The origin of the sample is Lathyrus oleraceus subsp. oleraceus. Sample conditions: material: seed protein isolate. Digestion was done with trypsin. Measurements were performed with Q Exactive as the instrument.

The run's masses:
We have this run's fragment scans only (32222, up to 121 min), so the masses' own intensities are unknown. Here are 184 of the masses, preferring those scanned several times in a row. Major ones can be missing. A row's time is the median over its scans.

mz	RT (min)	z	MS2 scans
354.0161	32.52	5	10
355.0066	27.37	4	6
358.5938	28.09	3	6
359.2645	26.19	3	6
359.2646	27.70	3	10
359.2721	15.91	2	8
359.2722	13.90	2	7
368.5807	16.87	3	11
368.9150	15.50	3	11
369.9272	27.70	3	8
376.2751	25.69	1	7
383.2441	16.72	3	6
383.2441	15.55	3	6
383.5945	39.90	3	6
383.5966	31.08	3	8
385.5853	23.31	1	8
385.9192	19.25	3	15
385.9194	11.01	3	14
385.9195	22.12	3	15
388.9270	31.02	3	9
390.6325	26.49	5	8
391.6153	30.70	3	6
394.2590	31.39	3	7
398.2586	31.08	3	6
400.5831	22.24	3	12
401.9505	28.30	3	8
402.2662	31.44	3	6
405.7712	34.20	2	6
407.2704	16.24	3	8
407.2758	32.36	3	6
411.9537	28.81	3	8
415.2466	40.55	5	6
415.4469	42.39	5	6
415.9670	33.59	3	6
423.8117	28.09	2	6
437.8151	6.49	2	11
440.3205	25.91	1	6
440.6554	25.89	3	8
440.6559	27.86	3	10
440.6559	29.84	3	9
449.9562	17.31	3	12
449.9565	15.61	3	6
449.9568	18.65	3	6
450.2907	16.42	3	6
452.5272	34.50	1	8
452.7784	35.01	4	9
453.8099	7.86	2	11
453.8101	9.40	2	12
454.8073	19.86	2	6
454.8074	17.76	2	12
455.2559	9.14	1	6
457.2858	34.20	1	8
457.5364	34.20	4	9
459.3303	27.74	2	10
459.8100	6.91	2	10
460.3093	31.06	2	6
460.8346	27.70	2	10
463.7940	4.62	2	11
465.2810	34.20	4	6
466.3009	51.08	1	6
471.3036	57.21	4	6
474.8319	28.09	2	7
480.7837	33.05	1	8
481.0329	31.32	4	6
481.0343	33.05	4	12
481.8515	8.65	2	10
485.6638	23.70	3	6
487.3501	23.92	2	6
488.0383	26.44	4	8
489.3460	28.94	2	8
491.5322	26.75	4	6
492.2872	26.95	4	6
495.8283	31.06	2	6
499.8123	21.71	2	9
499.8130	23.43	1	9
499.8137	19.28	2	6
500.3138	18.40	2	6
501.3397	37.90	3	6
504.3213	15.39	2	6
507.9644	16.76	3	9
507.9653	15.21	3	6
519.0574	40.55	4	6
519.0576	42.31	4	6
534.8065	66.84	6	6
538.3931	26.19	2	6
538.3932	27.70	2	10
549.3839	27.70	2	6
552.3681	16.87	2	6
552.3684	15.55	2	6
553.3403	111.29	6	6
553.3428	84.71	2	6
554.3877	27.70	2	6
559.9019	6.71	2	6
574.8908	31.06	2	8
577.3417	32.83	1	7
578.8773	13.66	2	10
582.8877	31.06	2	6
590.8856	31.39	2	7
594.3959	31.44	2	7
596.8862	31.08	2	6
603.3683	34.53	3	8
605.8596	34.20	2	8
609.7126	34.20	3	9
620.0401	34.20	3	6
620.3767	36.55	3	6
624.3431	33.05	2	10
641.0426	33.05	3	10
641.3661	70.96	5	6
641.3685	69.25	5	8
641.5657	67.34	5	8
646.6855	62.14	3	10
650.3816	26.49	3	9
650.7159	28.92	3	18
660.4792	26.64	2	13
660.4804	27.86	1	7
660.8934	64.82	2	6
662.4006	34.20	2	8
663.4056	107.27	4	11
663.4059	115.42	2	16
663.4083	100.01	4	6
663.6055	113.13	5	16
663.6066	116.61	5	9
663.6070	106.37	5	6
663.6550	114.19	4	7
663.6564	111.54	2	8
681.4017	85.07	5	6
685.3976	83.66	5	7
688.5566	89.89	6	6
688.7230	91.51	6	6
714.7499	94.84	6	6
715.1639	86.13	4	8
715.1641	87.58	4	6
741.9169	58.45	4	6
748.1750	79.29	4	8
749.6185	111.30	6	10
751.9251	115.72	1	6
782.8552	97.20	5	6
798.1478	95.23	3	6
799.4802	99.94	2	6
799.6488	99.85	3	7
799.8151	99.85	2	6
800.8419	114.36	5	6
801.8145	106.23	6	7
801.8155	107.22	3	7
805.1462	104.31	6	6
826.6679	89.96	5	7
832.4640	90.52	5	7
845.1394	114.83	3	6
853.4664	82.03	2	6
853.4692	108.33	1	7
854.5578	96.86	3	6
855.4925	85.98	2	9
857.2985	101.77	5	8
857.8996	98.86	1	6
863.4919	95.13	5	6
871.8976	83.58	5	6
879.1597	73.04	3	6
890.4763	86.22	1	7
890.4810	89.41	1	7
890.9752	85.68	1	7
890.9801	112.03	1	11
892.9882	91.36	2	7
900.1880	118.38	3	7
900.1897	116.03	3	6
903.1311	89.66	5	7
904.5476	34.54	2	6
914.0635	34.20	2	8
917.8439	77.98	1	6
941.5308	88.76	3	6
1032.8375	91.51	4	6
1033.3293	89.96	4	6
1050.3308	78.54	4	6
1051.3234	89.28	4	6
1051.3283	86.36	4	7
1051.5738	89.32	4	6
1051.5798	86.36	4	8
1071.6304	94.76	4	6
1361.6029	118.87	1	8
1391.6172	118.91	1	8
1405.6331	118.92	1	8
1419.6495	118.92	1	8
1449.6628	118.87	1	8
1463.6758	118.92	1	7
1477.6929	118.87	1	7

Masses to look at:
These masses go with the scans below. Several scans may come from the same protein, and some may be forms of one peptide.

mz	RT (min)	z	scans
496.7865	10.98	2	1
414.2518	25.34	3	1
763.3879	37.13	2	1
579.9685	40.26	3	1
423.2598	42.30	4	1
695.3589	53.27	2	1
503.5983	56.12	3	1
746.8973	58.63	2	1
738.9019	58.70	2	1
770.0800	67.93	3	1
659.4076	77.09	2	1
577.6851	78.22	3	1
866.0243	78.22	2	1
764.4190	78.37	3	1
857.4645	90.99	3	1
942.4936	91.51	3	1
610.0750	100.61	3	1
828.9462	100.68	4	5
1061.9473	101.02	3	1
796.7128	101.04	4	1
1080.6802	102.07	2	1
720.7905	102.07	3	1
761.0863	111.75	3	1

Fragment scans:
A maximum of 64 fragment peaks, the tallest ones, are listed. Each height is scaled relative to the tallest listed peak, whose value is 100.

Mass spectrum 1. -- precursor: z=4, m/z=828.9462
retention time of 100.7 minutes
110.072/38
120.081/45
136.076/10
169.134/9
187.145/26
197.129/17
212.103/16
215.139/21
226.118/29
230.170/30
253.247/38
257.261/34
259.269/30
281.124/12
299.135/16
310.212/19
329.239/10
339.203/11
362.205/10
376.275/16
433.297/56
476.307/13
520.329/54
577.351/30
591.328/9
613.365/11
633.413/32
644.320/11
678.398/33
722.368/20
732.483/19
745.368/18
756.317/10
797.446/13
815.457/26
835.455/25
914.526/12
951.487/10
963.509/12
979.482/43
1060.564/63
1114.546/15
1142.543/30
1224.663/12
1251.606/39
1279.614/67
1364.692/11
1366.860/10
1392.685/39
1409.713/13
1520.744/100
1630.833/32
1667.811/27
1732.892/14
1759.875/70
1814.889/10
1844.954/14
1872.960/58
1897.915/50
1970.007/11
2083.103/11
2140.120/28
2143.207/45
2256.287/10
Annotated peaks: 591.328 y5, 722.368 y6 +M, 835.455 y7 +L, 963.509 y8 +Q, 1060.564 y9 +P, 329.239 b1 +(+229.16)-V, 476.307 b2 +F, 613.365 b3 +H, 1630.833 b11, 1759.875 b12 +E, 1872.960 b13 +L, 1970.007 b14 +P, 2083.103 b15 +L, 2140.120 b16 +G, 1844.954 a13, 339.203 internal IPQ, 110.072 immonium H, 120.081 immonium F, 230.170 intact tag
Top hit: (+229.16)-VFHFWQIDRGDELPLGIPQLMMALTR (almost certain, 99%)
Apparently also in the isolation window: (+229.16)-DGQNTPHYHLQFFTLEPNSVFLPVLLHAAMVFYVHTGSGK(+229.16) (6+), giving 376.275 y1, 433.297 y2, 520.329 y3, 577.351 y4, 644.320 b4, 678.398 y5, 745.368 b5, 815.457 y6, 914.526 y7, 979.482 b7, 1142.543 b8, 1224.663 y9, 1392.685 b10, 1520.744 b11, 1667.811 b12, 1814.889 b13

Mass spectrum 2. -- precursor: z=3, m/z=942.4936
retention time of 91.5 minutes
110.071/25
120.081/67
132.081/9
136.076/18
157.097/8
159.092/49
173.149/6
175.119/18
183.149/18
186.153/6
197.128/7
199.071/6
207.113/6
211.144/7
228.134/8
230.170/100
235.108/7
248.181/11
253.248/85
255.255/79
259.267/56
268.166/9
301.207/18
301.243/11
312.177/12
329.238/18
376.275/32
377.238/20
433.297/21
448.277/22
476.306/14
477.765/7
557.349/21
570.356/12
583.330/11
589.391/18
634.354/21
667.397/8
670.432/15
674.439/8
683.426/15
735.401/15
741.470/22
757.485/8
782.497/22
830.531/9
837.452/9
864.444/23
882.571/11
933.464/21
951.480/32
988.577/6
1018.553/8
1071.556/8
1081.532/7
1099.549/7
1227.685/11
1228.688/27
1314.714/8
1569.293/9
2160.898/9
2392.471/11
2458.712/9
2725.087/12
Annotated peaks: 175.119 y1 +R, 312.177 y2 +H, 583.330 y5 +ATV, 1227.685 y11, 1314.714 y12 +S, 301.207 b1 +(+229.16)-A, 448.277 b2 +F, 634.354 b3 +W, 735.401 b4 +T, 864.444 b5 +E, 951.480 b6 +S, 933.464 b6-H2O, 268.166 internal PLG, 110.071 immonium H, 120.081 immonium F, 136.076 immonium Y, 159.092 immonium W, 230.170 intact tag
Top hit: (+229.16)-AFWTESFVQWSPLGTYLATVHR (almost certain, 98%)

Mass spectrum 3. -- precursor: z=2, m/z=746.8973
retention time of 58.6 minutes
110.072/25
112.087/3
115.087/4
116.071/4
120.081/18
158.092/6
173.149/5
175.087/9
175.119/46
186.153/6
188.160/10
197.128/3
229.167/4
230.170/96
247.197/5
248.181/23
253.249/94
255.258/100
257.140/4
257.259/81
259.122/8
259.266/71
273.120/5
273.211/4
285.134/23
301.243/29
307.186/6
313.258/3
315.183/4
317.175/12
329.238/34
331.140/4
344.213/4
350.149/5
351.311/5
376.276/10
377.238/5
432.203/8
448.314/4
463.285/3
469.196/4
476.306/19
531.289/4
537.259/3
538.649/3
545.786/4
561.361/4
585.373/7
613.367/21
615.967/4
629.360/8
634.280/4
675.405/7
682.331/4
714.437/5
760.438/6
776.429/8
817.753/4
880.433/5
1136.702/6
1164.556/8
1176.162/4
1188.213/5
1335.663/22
Compared with scan 1, this peptide measures about 1819.98 Da lighter. Recurring here: scan 1's b1, b2 and b3.
Annotated peaks: 175.119 y1 +R, 531.289 y4 +QID, 880.433 y6 +FW(+15.99), 1164.556 y8 +FH, 329.238 b1 +(+229.16)-V, 476.306 b2 +F, 613.367 b3 +H, 760.438 b4 +F, 545.786 b6 2+ +W(+15.99)Q, 158.092 y1-NH3, 273.120 y2-NH3, 257.140 y4-H2O 2+, 432.203 y6-NH3 2+, 301.243 a1, 448.314 a2, 585.373 a3, 634.280 internal FHFW(+15.99), 110.072 immonium H, 112.087 immonium R-NH3, 120.081 immonium F, 230.170 intact tag
Top hit: (+229.16)-VFHFW(+15.99)QIDR (more likely than not, 70%)

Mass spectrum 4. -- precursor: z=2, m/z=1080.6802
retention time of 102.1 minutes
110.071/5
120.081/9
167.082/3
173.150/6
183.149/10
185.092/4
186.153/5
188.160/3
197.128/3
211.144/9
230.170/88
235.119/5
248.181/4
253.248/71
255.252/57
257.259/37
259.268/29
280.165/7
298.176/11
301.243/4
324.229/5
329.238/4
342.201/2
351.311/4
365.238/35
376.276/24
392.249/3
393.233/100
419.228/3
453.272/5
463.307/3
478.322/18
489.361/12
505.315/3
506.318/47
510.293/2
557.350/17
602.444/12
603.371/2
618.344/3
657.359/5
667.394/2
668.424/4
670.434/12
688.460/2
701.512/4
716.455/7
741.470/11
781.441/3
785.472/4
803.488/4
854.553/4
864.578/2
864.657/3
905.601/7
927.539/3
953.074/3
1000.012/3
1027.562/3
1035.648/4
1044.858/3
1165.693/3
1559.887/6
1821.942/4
Annotated peaks: 376.276 y1 +K(+229.16), 489.361 y2 +L, 602.444 y3 +I, 701.512 y4 +V, 905.601 y6 +GF, 393.233 b1 +(+229.16)-Y, 506.318 b2 +I, 603.371 b3 +P, 716.455 b4 +I, 803.488 b5 +S, 670.434 y10-H2O 2+, 785.472 b5-H2O, 365.238 a1, 478.322 a2, 688.460 a4, 280.165 internal PIS-H2O, 298.176 internal PIS, 324.229 internal IPI, 453.272 internal PILE, 510.293 internal PILEG, 657.359 internal PILEGF, 120.081 immonium F, 230.170 intact tag
Top hit: (+229.16)-YIPISPILEGFVILK(+229.16) (almost certain, 99%)

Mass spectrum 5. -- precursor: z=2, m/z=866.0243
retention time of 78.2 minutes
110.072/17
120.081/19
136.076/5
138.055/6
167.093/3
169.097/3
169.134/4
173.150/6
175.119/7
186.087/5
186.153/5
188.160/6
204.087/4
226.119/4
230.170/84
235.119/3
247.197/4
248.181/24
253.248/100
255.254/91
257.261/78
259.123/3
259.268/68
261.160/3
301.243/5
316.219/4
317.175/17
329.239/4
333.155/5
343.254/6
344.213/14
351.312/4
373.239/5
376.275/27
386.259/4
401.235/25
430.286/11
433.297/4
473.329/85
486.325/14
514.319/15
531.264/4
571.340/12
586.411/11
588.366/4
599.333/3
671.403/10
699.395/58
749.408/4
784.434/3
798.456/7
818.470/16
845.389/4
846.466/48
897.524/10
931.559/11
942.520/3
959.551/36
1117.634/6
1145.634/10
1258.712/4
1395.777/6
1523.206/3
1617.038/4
Annotated peaks: 376.275 y1 +K(+229.16), 473.329 y2 +P, 586.411 y3 +L, 344.213 b1 +(+229.16)-N, 401.235 b2 +G, 514.319 b3 +I, 571.340 b4 +G, 699.395 b5 +Q, 846.466 b6 +F, 959.551 b7 +L, 1145.634 b8 +W, 1258.712 b9 +L, 942.520 b7-NH3, 316.219 a1, 373.239 a2, 486.325 a3, 671.403 a5, 818.470 a6, 931.559 a7, 1117.634 a8, 333.155 internal GQF, 120.081 immonium F, 230.170 intact tag
Top hit: (+229.16)-NGIGQFLWLPK(+229.16) (almost certain, 99%)

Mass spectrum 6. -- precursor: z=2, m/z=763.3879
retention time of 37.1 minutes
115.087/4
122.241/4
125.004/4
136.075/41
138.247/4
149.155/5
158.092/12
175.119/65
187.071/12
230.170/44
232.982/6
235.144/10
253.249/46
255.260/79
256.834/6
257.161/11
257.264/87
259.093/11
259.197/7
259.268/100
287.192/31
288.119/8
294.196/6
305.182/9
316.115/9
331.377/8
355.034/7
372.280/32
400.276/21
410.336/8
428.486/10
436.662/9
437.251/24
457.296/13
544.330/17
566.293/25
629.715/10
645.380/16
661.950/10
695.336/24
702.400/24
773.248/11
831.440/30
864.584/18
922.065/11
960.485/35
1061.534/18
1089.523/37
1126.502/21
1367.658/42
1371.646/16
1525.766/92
Annotated peaks: 175.119 y1 +R, 437.251 y3 +YV, 566.293 y4 +E, 695.336 y5 +E, 1126.502 y10, 287.192 b1 +(+229.16)-G, 400.276 b2 +I, 457.296 b3 +G, 544.330 b4 +S, 645.380 b5 +T, 702.400 b6 +G, 831.440 b7 +E, 960.485 b8 +E, 1089.523 b9 +E, 158.092 y1-NH3, 257.161 y2-NH3, 259.197 a1, 372.280 a2, 1061.534 a9, 1525.766 precursor, 187.071 internal GE, 259.093 internal EE, 288.119 internal TGE, 316.115 internal GEE, 136.075 immonium Y, 230.170 intact tag
Top hit: (+229.16)-GIGSTGEEEYVR (almost certain, 99%)

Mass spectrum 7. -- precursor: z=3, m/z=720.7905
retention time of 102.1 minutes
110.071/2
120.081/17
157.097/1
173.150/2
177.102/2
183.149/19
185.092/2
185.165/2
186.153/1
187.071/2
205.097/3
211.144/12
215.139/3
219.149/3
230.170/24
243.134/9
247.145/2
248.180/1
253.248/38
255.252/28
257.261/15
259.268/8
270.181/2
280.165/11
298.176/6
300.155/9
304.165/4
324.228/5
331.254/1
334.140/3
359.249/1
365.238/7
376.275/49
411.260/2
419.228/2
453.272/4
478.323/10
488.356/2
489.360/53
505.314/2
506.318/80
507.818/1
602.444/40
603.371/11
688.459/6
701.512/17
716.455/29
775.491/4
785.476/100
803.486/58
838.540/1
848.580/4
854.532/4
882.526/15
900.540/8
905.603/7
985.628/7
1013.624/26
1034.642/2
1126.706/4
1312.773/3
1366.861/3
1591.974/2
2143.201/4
Same neutral mass as scan 4, at another charge and at about the same time. Shared peaks include scan 4's b3, b4, b5, y1, y2, y3, y4 and y6.
Annotated peaks: 376.275 y1 +K(+229.16), 489.360 y2 +L, 602.444 y3 +I, 701.512 y4 +V, 848.580 y5 +F, 905.603 y6 +G, 1034.642 y7 +E, 506.318 b2 +(+229.16)-YI, 603.371 b3 +P, 716.455 b4 +I, 803.486 b5 +S, 900.540 b6 +P, 1013.624 b7 +I, 1126.706 b8 +L, 1312.773 b10 +EG, 359.249 y1-NH3, 785.476 b5-H2O, 882.526 b6-H2O, 365.238 a1, 478.323 a2, 688.459 a4, 775.491 a5, 985.628 a7, 157.097 internal SP-CO, 177.102 internal GF-CO, 183.149 internal IP-CO, 185.092 internal SP, 187.071 internal EG, 205.097 internal GF, 211.144 internal IP, 215.139 internal LE-CO, 219.149 internal FV-CO, 243.134 internal LE, 247.145 internal FV, 280.165 internal PIS-H2O, 298.176 internal PIS, 300.155 internal LEG, 304.165 internal GFV, 324.228 internal IPI, 334.140 internal EGF, 411.260 internal IPIS, 453.272 internal PILE, 120.081 immonium F, 230.170 intact tag
Top hit: (+229.16)-YIPISPILEGFVILK(+229.16) (almost certain, 99%)

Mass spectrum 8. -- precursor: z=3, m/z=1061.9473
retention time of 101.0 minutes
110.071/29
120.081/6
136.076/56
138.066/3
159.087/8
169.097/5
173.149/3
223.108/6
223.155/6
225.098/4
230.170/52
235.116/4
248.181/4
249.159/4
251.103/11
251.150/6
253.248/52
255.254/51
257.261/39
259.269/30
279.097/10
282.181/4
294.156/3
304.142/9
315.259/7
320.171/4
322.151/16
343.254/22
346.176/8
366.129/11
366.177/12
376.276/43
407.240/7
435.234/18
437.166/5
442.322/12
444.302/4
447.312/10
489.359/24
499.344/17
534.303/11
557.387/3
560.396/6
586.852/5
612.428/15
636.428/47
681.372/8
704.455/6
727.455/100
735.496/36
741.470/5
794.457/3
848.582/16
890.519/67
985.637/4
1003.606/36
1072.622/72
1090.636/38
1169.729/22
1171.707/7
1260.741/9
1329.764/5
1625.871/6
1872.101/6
Annotated peaks: 376.276 y1 +K(+229.16), 489.359 y2 +L, 636.428 y3 +F, 735.496 y4 +V, 848.582 y5 +L, 985.637 y6 +H, 1169.729 y8 +PS, 343.254 b1 +(+229.16)-L, 442.322 b2 +V, 499.344 b3 +G, 612.428 b4 +I, 727.455 b5 +D, 890.519 b6 +Y, 1003.606 b7 +L, 1090.636 b8 +S, 1260.741 b10 +VA, 1625.871 b13 +SYD, 1072.622 b8-H2O, 1329.764 b11-H2O, 315.259 a1, 223.108 internal SY-CO, 223.155 internal HL-CO, 225.098 internal SH, 251.103 internal SY, 251.150 internal HL, 279.097 internal DY, 304.142 internal PSH-H2O, 322.151 internal PSH, 366.129 internal SYD, 435.234 internal IPSH, 437.166 internal ASYD, 534.303 internal PSHLV, 681.372 internal PSHLVF, 110.071 immonium H, 120.081 immonium F, 136.076 immonium Y, 230.170 intact tag
Top hit: (+229.16)-LVGIDYLSVASYDYLIPSHLVFLK(+229.16) (almost certain, 99%)

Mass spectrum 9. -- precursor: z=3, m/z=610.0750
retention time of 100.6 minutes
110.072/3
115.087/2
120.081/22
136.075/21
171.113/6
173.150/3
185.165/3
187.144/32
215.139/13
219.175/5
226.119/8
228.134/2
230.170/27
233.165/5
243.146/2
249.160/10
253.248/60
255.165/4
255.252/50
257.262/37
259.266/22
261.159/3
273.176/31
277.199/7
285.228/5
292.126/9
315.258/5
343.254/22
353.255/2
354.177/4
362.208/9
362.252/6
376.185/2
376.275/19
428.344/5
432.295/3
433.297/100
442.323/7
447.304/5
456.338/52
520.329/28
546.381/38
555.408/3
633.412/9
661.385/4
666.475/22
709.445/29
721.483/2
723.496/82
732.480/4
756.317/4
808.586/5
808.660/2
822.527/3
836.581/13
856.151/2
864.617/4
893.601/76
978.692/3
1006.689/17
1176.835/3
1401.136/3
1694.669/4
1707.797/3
Annotated peaks: 376.275 y1 +K(+229.16), 433.297 y2 +G, 546.381 y3 +L, 709.445 y4 +Y, 822.527 y5 +L, 343.254 b1 +(+229.16)-L, 456.338 b2 +L, 666.475 b4 +PL, 723.496 b5 +G, 836.581 b6 +L, 893.601 b7 +G, 1006.689 b8 +L, 315.258 a1, 428.344 a2, 808.586 a6, 978.692 a8, 171.113 internal LG, 228.134 internal GLG, 136.075 immonium Y, 230.170 intact tag
Top hit: (+229.16)-LLPLGLGLLYLGK(+229.16) (almost certain, 99%)

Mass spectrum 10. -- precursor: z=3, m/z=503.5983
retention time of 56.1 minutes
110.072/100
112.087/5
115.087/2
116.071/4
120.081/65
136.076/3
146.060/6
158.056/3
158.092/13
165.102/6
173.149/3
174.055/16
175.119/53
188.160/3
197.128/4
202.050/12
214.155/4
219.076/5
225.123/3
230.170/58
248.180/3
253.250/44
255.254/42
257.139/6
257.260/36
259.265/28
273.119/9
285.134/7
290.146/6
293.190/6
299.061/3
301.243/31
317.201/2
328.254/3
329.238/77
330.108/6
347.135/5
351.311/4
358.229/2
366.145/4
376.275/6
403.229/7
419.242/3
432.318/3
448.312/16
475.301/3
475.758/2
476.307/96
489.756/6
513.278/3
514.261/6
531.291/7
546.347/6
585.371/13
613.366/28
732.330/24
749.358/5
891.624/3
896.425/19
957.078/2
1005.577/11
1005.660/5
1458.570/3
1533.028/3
Compared with scan 1, the neutral mass is about 1803.98 Da lighter. The peaks in common include that scan's b1, b2 and b3.
Annotated peaks: 175.119 y1 +R, 290.146 y2 +D, 403.229 y3 +I, 531.291 y4 +Q, 749.358 y5 +W(+31.99), 896.425 y6 +F, 329.238 b1 +(+229.16)-V, 476.307 b2 +F, 613.366 b3 +H, 489.756 b5 2+ +FW(+31.99), 158.092 y1-NH3, 273.119 y2-NH3, 513.278 y4-H2O, 514.261 y4-NH3, 257.139 y4-H2O 2+, 732.330 y5-NH3, 301.243 a1, 448.312 a2, 585.371 a3, 285.134 internal FH, 347.135 internal W(+31.99)Q, 366.145 internal FW(+31.99), 110.072 immonium H, 112.087 immonium R-NH3, 120.081 immonium F, 230.170 intact tag
Top hit: (+229.16)-VFHFW(+31.99)QIDR (highly likely, 90%)

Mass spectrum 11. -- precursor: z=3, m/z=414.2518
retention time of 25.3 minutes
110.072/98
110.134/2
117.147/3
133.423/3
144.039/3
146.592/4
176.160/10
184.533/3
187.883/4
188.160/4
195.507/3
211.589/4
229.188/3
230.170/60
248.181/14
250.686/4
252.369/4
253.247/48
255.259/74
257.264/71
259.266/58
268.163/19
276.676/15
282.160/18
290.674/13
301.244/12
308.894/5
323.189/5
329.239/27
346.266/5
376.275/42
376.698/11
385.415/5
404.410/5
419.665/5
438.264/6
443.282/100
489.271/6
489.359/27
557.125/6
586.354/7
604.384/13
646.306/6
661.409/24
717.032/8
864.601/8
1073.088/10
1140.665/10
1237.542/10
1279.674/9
Annotated peaks: 376.275 y1 +K(+229.16), 489.359 y2 +L, 604.384 y3 +D, 661.409 y4 +G, 329.239 b1 +(+229.16)-V, 443.282 b2 +N, 290.674 b3 2+ +H, 376.698 b5 2+ +GD, 282.160 b3-NH3 2+, 301.244 a1, 110.072 immonium H, 230.170 intact tag
Top hit: (+229.16)-VNHGDLK(+229.16) (almost certain, 99%)

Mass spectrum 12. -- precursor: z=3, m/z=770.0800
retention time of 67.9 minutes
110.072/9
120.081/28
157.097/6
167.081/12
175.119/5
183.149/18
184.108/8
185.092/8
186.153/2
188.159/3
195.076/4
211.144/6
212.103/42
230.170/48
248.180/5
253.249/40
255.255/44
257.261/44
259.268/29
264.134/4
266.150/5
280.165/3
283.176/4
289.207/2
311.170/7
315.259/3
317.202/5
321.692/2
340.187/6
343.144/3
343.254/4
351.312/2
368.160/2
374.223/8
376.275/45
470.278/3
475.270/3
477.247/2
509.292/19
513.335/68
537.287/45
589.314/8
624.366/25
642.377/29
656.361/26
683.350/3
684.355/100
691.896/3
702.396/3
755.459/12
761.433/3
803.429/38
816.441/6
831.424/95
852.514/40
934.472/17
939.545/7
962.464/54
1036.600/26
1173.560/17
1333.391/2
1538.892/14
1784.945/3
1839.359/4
Annotated peaks: 376.275 y1 +K(+229.16), 513.335 y2 +H, 642.377 y3 +E, 321.692 y3 2+, 755.459 y4 +I, 852.514 y5 +P, 939.545 y6 +S, 470.278 y6 2+, 1036.600 y7 +P, 317.202 b1 +(+229.16)-S, 374.223 b2 +G, 537.287 b3 +Y, 684.355 b4 +F, 831.424 b5 +F, 962.464 b6 +M, 1173.560 b8 +PN, 624.366 y3-H2O, 289.207 a1, 509.292 a3, 656.361 a4, 803.429 a5, 934.472 a6, 157.097 internal PS-CO, 167.081 internal PS-H2O, 183.149 internal PI-CO, 184.108 internal PN-CO, 185.092 internal PS, 211.144 internal PI, 212.103 internal PN, 311.170 internal PNV, 340.187 internal PIE, 343.144 internal MPN, 368.160 internal GYF, 477.247 internal PIEH, 110.072 immonium H, 120.081 immonium F, 230.170 intact tag
Top hit: (+229.16)-SGYFFMPNVPSPIEHK(+229.16) (almost certain, 99%)

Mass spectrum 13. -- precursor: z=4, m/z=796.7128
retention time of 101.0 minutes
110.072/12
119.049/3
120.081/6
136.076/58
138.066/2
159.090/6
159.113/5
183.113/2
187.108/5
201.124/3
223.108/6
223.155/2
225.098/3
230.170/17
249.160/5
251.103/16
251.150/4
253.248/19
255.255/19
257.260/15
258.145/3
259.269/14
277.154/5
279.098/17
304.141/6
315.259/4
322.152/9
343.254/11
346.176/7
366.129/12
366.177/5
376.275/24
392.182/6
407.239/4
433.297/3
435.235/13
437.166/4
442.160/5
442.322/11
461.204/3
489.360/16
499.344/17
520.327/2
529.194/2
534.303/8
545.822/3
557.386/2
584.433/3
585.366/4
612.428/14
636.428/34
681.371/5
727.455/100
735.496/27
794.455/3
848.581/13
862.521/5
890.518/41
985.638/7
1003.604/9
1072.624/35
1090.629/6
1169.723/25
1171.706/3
The same neutral mass as scan 8, at another charge and at about the same time. Recurring here: scan 8's b8, y1, y2, y3, y4, y5, y6 and y8.
Annotated peaks: 376.275 y1 +K(+229.16), 489.360 y2 +L, 636.428 y3 +F, 735.496 y4 +V, 848.581 y5 +L, 985.638 y6 +H, 1169.723 y8 +PS, 585.366 y8 2+, 520.327 y11 3+ +YLI, 343.254 b1 +(+229.16)-L, 442.322 b2 +V, 499.344 b3 +G, 612.428 b4 +I, 727.455 b5 +D, 890.518 b6 +Y, 1003.604 b7 +L, 1090.629 b8 +S, 1072.624 b8-H2O, 315.259 a1, 584.433 a4, 862.521 a6, 159.113 internal SV-CO, 183.113 internal LS-H2O, 187.108 internal SV, 201.124 internal LS, 223.108 internal SY-CO, 223.155 internal HL-CO, 225.098 internal SH, 249.160 internal YL-CO, 251.103 internal SY, 251.150 internal HL, 258.145 internal SVA, 277.154 internal YL, 279.098 internal DY, 304.141 internal PSH-H2O, 322.152 internal PSH, 366.129 internal SYD, 392.182 internal IDY, 435.235 internal IPSH, 437.166 internal ASYD, 442.160 internal YDY, 529.194 internal SYDY, 534.303 internal PSHLV, 681.371 internal PSHLVF, 110.072 immonium H, 120.081 immonium F, 136.076 immonium Y, 230.170 intact tag
Top hit: (+229.16)-LVGIDYLSVASYDYLIPSHLVFLK(+229.16) (almost certain, 99%)

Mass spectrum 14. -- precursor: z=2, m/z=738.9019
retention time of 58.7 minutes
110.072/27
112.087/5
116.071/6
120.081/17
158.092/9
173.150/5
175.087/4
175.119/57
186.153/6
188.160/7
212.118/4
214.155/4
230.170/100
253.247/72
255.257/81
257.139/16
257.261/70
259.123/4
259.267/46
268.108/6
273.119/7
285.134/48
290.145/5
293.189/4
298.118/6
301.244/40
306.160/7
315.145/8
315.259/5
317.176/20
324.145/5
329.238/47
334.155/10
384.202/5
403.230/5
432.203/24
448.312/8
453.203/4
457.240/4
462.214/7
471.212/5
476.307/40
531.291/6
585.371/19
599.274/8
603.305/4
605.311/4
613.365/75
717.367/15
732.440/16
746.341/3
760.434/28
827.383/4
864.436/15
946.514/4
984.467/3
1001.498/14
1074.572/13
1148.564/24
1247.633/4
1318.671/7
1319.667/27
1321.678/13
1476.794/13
Relative to scan 10, the neutral mass is about 31.98 Da lighter. The peaks in common include that scan's b1, b2, b3, y1, y2, y3 and y4. Shifted by that mass: that scan's y5 to 717.367, y6 to 864.436.
Annotated peaks: 175.119 y1 +R, 290.145 y2 +D, 403.230 y3 +I, 531.291 y4 +Q, 717.367 y5 +W, 864.436 y6 +F, 1001.498 y7 +H, 1148.564 y8 +F, 329.238 b1 +(+229.16)-V, 476.307 b2 +F, 613.365 b3 +H, 760.434 b4 +F, 946.514 b5 +W, 1074.572 b6 +Q, 158.092 y1-NH3, 273.119 y2-NH3, 257.139 y4-H2O 2+, 984.467 y7-NH3, 301.244 a1, 448.312 a2, 585.371 a3, 732.440 a4, 1476.794 precursor, 285.134 internal FH, 306.160 internal FW-CO, 315.145 internal WQ, 334.155 internal FW, 432.203 internal FHF, 462.214 internal FWQ, 471.212 internal HFW, 599.274 internal HFWQ, 110.072 immonium H, 112.087 immonium R-NH3, 120.081 immonium F, 230.170 intact tag
Top hit: (+229.16)-VFHFWQIDR (almost certain, 99%)

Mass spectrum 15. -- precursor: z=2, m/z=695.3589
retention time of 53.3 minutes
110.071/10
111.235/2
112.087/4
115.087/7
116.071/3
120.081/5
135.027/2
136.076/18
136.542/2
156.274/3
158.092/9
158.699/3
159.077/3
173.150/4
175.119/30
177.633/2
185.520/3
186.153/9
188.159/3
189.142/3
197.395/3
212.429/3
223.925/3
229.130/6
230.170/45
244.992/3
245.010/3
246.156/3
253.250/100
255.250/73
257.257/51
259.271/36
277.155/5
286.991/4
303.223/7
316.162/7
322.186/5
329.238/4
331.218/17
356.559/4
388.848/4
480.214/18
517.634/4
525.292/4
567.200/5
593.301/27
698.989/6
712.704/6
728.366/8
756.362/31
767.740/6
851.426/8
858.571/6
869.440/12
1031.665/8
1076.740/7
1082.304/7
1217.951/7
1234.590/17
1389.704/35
Annotated peaks: 175.119 y1 +R, 246.156 y2 +A, 331.218 b1 +[+229.1629]-T, 480.214 b2 +C[+45.9877], 593.301 b3 +L, 756.362 b4 +Y, 869.440 b5 +L, 158.092 y1-NH3, 229.130 y2-NH3, 316.162 y3-NH3, 303.223 a1, 728.366 a4, 1389.704 precursor, 112.087 immonium R-NH3, 136.076 immonium Y, 230.170 intact tag
Top hit: [+229.1629]-TC[+45.9877]LYLTSSAR (highly likely, 90%)

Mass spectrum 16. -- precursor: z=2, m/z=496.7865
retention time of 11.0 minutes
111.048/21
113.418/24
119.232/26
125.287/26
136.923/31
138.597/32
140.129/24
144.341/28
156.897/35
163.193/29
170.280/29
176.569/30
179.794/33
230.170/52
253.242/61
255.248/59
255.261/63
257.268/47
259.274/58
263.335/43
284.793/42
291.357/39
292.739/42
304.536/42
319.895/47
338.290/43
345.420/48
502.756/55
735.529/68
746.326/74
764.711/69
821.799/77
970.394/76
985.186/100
Annotated peaks: -
Top hit: unknown

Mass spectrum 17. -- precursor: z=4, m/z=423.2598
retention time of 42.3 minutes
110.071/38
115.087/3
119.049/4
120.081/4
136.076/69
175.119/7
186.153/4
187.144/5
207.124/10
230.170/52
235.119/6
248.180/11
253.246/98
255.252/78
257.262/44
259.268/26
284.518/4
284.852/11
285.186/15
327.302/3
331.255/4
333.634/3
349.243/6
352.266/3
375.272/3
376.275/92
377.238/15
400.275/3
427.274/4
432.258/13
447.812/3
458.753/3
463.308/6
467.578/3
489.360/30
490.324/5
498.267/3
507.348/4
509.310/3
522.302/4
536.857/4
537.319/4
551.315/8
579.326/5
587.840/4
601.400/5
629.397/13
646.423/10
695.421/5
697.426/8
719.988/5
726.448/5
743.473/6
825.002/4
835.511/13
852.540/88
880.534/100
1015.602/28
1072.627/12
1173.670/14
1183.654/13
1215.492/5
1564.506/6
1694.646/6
Annotated peaks: 376.275 y1 +K(+229.16), 489.360 y2 +L, 377.238 b1 +(+229.16)-F, 490.324 b2 +L, 646.423 b3 +R, 743.473 b4 +P, 880.534 b5 +H, 522.302 b6 2+ +Y, 629.397 b3-NH3, 726.448 b4-NH3, 432.258 b5-NH3 2+, 1183.654 b8-H2O, 349.243 a1, 852.540 a5, 110.071 immonium H, 120.081 immonium F, 136.076 immonium Y, 230.170 intact tag
Top hit: (+229.16)-FLRPHYGTLK(+229.16) (almost certain, 99%)

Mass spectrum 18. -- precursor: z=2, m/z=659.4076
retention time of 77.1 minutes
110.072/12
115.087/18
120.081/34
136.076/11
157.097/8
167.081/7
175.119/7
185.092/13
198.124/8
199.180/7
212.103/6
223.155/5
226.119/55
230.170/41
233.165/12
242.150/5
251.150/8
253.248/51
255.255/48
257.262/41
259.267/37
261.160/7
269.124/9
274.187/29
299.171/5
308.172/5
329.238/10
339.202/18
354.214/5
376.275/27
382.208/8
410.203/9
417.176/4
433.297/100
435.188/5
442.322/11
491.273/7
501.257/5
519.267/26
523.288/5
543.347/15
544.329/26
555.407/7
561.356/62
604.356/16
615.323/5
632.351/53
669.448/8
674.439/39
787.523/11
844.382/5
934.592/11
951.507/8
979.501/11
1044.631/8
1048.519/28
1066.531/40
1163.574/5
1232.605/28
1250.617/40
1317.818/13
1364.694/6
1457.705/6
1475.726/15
Annotated peaks: 175.119 y1 +R, 274.187 y2 +V, 382.208 y6 2+, 329.238 b1 +(+229.16)-V, 442.322 b2 +I, 555.407 b3 +I, 669.448 b4 +N, 1044.631 b7 +IFD, 120.081 immonium F, 230.170 intact tag
Top hit: (+229.16)-VIINIFDVR (highly likely, 90%)

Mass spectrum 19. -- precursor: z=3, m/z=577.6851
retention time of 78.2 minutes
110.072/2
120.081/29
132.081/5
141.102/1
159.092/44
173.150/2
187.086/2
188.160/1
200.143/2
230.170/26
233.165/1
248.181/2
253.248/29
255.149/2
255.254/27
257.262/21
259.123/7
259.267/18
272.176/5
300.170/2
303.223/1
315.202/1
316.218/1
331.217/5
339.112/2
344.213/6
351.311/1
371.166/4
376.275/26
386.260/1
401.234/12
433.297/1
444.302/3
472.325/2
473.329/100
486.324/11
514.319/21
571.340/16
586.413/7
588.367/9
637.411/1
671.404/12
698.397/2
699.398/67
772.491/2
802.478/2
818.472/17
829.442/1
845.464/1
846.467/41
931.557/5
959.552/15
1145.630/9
The same neutral mass as scan 5, at another charge and at about the same time. Shared peaks include that scan's b4, b5, b6, b7, b8, y1, y2 and y3.
Annotated peaks: 376.275 y1 +K(+229.16), 473.329 y2 +P, 586.413 y3 +L, 772.491 y4 +W, 344.213 b1 +(+229.16)-N, 401.234 b2 +G, 514.319 b3 +I, 571.340 b4 +G, 699.398 b5 +Q, 846.467 b6 +F, 959.552 b7 +L, 1145.630 b8 +W, 829.442 b6-NH3, 316.218 a1, 486.324 a3, 671.404 a5, 818.472 a6, 931.557 a7, 272.176 internal LW-CO, 300.170 internal LW, 120.081 immonium F, 159.092 immonium W, 230.170 intact tag
Top hit: (+229.16)-NGIGQFLWLPK(+229.16) (almost certain, 99%)

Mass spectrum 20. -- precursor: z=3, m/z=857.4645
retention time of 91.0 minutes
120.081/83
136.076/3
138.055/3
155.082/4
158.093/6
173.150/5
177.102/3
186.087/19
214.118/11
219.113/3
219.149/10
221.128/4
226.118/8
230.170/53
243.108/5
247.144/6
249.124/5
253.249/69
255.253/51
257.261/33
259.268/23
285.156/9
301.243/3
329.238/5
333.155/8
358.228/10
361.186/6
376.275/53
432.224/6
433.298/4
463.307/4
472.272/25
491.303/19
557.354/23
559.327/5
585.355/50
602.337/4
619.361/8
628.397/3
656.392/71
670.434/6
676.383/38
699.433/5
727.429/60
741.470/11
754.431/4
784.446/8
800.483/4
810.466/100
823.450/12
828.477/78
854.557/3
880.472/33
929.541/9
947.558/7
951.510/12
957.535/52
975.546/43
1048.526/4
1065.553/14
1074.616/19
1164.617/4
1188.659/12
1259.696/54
Annotated peaks: 376.275 y1 +K(+229.16), 491.303 y2 +D, 619.361 y3 +Q, 676.383 y4 +G, 823.450 y5 +F, 880.472 y6 +G, 951.510 y7 +A, 1065.553 y8 +N, 1164.617 y9 +V, 358.228 b1 +(+229.16)-Q, 472.272 b2 +N, 585.355 b3 +L, 656.392 b4 +A, 727.429 b5 +A, 828.477 b6 +T, 975.546 b7 +F, 1074.616 b8 +V, 1188.659 b9 +N, 1259.696 b10 +A, 602.337 y3-NH3, 432.224 y6-NH3 2+, 1048.526 y8-NH3, 810.466 b6-H2O, 957.535 b7-H2O, 628.397 a4, 699.433 a5, 800.483 a6, 158.093 internal NA-CO, 186.087 internal NA, 214.118 internal VN, 219.113 internal AF, 219.149 internal FV-CO, 221.128 internal TF-CO, 243.108 internal NAG, 247.144 internal FV, 249.124 internal TF, 285.156 internal VNA, 333.155 internal NAF, 361.186 internal FVN, 120.081 immonium F, 230.170 intact tag
Top hit: (+229.16)-QNLAATFVNAFVNAGFGQDK(+229.16) (almost certain, 99%)

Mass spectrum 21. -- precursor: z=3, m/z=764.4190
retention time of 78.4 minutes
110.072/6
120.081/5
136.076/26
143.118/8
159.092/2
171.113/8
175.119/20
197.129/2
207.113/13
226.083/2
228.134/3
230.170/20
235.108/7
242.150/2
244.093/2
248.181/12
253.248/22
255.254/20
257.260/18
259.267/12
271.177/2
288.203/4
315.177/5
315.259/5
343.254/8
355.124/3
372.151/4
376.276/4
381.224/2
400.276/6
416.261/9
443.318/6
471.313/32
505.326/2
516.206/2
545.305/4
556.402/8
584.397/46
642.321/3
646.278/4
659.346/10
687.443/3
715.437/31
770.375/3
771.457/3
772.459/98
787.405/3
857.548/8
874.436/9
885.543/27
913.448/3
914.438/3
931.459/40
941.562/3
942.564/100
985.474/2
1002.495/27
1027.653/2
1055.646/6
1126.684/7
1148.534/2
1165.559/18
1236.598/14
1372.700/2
Annotated peaks: 175.119 y1 +R, 288.203 y2 +L, 416.261 y3 +Q, 545.305 y4 +E, 659.346 y5 +N, 787.405 y6 +Q, 874.436 y7 +S, 931.459 y8 +G, 1002.495 y9 +A, 1165.559 y10 +Y, 1236.598 y11 +A, 343.254 b1 +(+229.16)-I, 400.276 b2 +G, 471.313 b3 +A, 584.397 b4 +I, 715.437 b5 +M, 772.459 b6 +G, 885.543 b7 +L, 942.564 b8 +G, 1055.646 b9 +I, 1126.684 b10 +A, 271.177 y2-NH3, 642.321 y5-NH3, 770.375 y6-NH3, 913.448 y8-H2O, 914.438 y8-NH3, 985.474 y9-NH3, 1148.534 y10-NH3, 315.259 a1, 443.318 a3, 556.402 a4, 687.443 a5, 857.548 a7, 1027.653 a9, 143.118 internal GL-CO, 171.113 internal GL, 207.113 internal AY-CO, 226.083 internal NE-H2O, 228.134 internal GLG, 235.108 internal AY, 242.150 internal QL, 244.093 internal NE, 372.151 internal QNE, 136.076 immonium Y, 230.170 intact tag
Top hit: (+229.16)-IGAIMGLGIAYAGSQNEQLR (almost certain, 99%)

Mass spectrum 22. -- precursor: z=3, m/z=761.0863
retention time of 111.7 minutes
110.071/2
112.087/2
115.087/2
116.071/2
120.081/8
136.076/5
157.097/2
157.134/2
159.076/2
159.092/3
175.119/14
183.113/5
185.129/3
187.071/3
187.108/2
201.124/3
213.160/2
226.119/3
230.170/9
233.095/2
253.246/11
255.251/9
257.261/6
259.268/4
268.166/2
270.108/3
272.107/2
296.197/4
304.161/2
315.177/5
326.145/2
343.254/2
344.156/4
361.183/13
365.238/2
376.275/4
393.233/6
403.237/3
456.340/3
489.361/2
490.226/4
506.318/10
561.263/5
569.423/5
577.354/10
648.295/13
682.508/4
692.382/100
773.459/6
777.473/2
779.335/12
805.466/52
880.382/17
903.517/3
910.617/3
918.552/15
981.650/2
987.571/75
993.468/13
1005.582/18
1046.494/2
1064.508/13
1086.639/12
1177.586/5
Annotated peaks: 175.119 y1 +R, 304.161 y2 +E, 361.183 y3 +G, 490.226 y4 +E, 561.263 y5 +A, 648.295 y6 +S, 779.335 y7 +M, 880.382 y8 +T, 993.468 y9 +L, 1064.508 y10 +A, 1177.586 y11 +L, 393.233 b1 +(+229.16)-Y, 506.318 b2 +L, 577.354 b3 +A, 692.382 b4 +D, 805.466 b5 +I, 918.552 b6 +L, 1005.582 b7 +S, 344.156 y3-NH3, 1046.494 y10-H2O, 987.571 b7-H2O, 1086.639 b8-H2O, 365.238 a1, 777.473 a5, 157.134 internal LA-CO, 159.076 internal SA, 183.113 internal LS-H2O, 185.129 internal LA, 187.071 internal AD, 187.108 internal SV, 201.124 internal LS, 213.160 internal VL, 233.095 internal TM, 112.087 immonium R-NH3, 136.076 immonium Y, 230.170 intact tag
Top hit: (+229.16)-YLADILSVLALTMSAEGER (almost certain, 99%)

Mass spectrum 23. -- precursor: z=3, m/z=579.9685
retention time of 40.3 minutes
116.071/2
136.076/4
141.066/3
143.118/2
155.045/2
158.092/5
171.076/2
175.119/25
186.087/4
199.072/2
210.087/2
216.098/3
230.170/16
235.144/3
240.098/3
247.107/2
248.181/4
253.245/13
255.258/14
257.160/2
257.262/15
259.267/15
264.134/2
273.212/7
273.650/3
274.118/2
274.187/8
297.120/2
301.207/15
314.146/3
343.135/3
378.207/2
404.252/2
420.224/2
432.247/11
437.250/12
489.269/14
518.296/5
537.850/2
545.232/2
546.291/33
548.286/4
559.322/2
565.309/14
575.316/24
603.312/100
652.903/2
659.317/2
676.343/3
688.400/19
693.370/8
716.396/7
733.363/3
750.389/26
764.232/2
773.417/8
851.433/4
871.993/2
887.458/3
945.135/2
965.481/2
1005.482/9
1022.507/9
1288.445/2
Annotated peaks: 175.119 y1 +R, 274.187 y2 +V, 437.250 y3 +Y, 565.309 y4 +Q, 693.370 y5 +Q, 750.389 y6 +G, 851.433 y7 +T, 965.481 y8 +N, 1022.507 y9 +G, 301.207 b1 +(+229.16)-A, 432.247 b2 +M, 489.269 b3 +G, 546.291 b4 +G, 603.312 b5 +G, 716.396 b6 +I, 773.417 b7 +G, 887.458 b8 +N, 158.092 y1-NH3, 257.160 y2-NH3, 420.224 y3-NH3, 548.286 y4-NH3, 676.343 y5-NH3, 733.363 y6-NH3, 1005.482 y9-NH3, 273.212 a1, 404.252 a2, 518.296 a4, 575.316 a5, 688.400 a6, 186.087 internal GQ, 216.098 internal NT, 314.146 internal GQQ, 136.076 immonium Y, 230.170 intact tag
Top hit: (+229.16)-AMGGGIGNTGQQYVR (almost certain, 99%)

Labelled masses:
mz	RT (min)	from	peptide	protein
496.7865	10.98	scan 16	unassigned	-
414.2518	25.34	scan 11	(+229.16)-VNHGDLK(+229.16)	Dehydrin (A0A9D4YMF5)
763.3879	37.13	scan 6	(+229.16)-GIGSTGEEEYVR	Dehydrin (A0A9D4YMF5)
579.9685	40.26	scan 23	(+229.16)-AMGGGIGNTGQQYVR	Dehydrin (A0A9D4YMF5)
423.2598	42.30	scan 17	(+229.16)-FLRPHYGTLK(+229.16)	26S proteasome non-ATPase regulatory subunit 2 homolog (A0A9D4VQC8)
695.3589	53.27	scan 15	[+229.1629]-TC[+45.9877]LYLTSSAR	26S proteasome non-ATPase regulatory subunit 2 homolog (A0A9D4VQC8)
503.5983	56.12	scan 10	(+229.16)-VFHFW(+31.99)QIDR	Oil body-associated protein 1A (A0A9D4WRN6)
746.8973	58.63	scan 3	(+229.16)-VFHFW(+15.99)QIDR (uncertain)	Oil body-associated protein 1A (A0A9D4WRN6), if the peptide is right
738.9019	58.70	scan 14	(+229.16)-VFHFWQIDR	Oil body-associated protein 1A (A0A9D4WRN6)
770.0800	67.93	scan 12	(+229.16)-SGYFFMPNVPSPIEHK(+229.16)	Oil body-associated protein 1A (A0A9D4WRN6)
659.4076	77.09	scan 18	(+229.16)-VIINIFDVR	Eukaryotic translation initiation factor 3 subunit B (A0A9D4WLU4)
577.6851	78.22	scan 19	(+229.16)-NGIGQFLWLPK(+229.16)	Cyclase-like protein 2 (A0A9D4WFZ1)
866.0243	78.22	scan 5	(+229.16)-NGIGQFLWLPK(+229.16)	Cyclase-like protein 2 (A0A9D4WFZ1)
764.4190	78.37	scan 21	(+229.16)-IGAIMGLGIAYAGSQNEQLR	26S proteasome non-ATPase regulatory subunit 2 homolog (A0A9D4VQC8)
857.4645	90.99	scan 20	(+229.16)-QNLAATFVNAFVNAGFGQDK(+229.16)	26S proteasome non-ATPase regulatory subunit 2 homolog (A0A9D4VQC8)
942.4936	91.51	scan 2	(+229.16)-AFWTESFVQWSPLGTYLATVHR	Eukaryotic translation initiation factor 3 subunit B (A0A9D4WLU4)
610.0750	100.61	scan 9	(+229.16)-LLPLGLGLLYLGK(+229.16)	26S proteasome non-ATPase regulatory subunit 2 homolog (A0A9D4VQC8)
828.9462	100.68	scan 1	(+229.16)-VFHFWQIDRGDELPLGIPQLMMALTR	Oil body-associated protein 1A (A0A9D4WRN6)
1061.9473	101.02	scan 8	(+229.16)-LVGIDYLSVASYDYLIPSHLVFLK(+229.16)	Cyclase-like protein 2 (A0A9D4WFZ1)
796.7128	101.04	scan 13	(+229.16)-LVGIDYLSVASYDYLIPSHLVFLK(+229.16)	Cyclase-like protein 2 (A0A9D4WFZ1)
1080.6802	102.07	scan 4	(+229.16)-YIPISPILEGFVILK(+229.16)	26S proteasome non-ATPase regulatory subunit 2 homolog (A0A9D4VQC8)
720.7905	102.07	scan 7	(+229.16)-YIPISPILEGFVILK(+229.16)	26S proteasome non-ATPase regulatory subunit 2 homolog (A0A9D4VQC8)
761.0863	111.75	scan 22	(+229.16)-YLADILSVLALTMSAEGER	26S proteasome non-ATPase regulatory subunit 2 homolog (A0A9D4VQC8)

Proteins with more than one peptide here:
- Scans 1, 10, 12 and 14: 3 peptides of Oil body-associated protein 1A (KIW84_052913, A0A9D4WRN6). These scans cover residues 116-131 and 143-168 of its 239 residues. Scan 3 may belong here too.
- Scans 2 and 18: 2 peptides of Eukaryotic translation initiation factor 3 subunit B (KIW84_051174, A0A9D4WLU4). These scans cover residues 212-233 and 285-293 of its 719 residues.
- Scans 4, 7, 9, 15, 17, 20, 21 and 22: 7 peptides of 26S proteasome non-ATPase regulatory subunit 2 homolog (KIW84_073756, A0A9D4VQC8). These scans cover residues 86-95, 109-127, 218-227, 362-381, 479-498, 557-569 and 864-878 of its 886 residues.
- Scans 5, 8, 13 and 19: 2 peptides of Cyclase-like protein 2 (KIW84_065898, A0A9D4WFZ1). These scans cover residues 56-66 and 186-209 of its 219 residues.
- Scans 6, 11 and 23: 3 peptides of Dehydrin (KIW84_011009, A0A9D4YMF5). These scans cover residues 209-215, 243-257 and 287-298 of its 324 residues.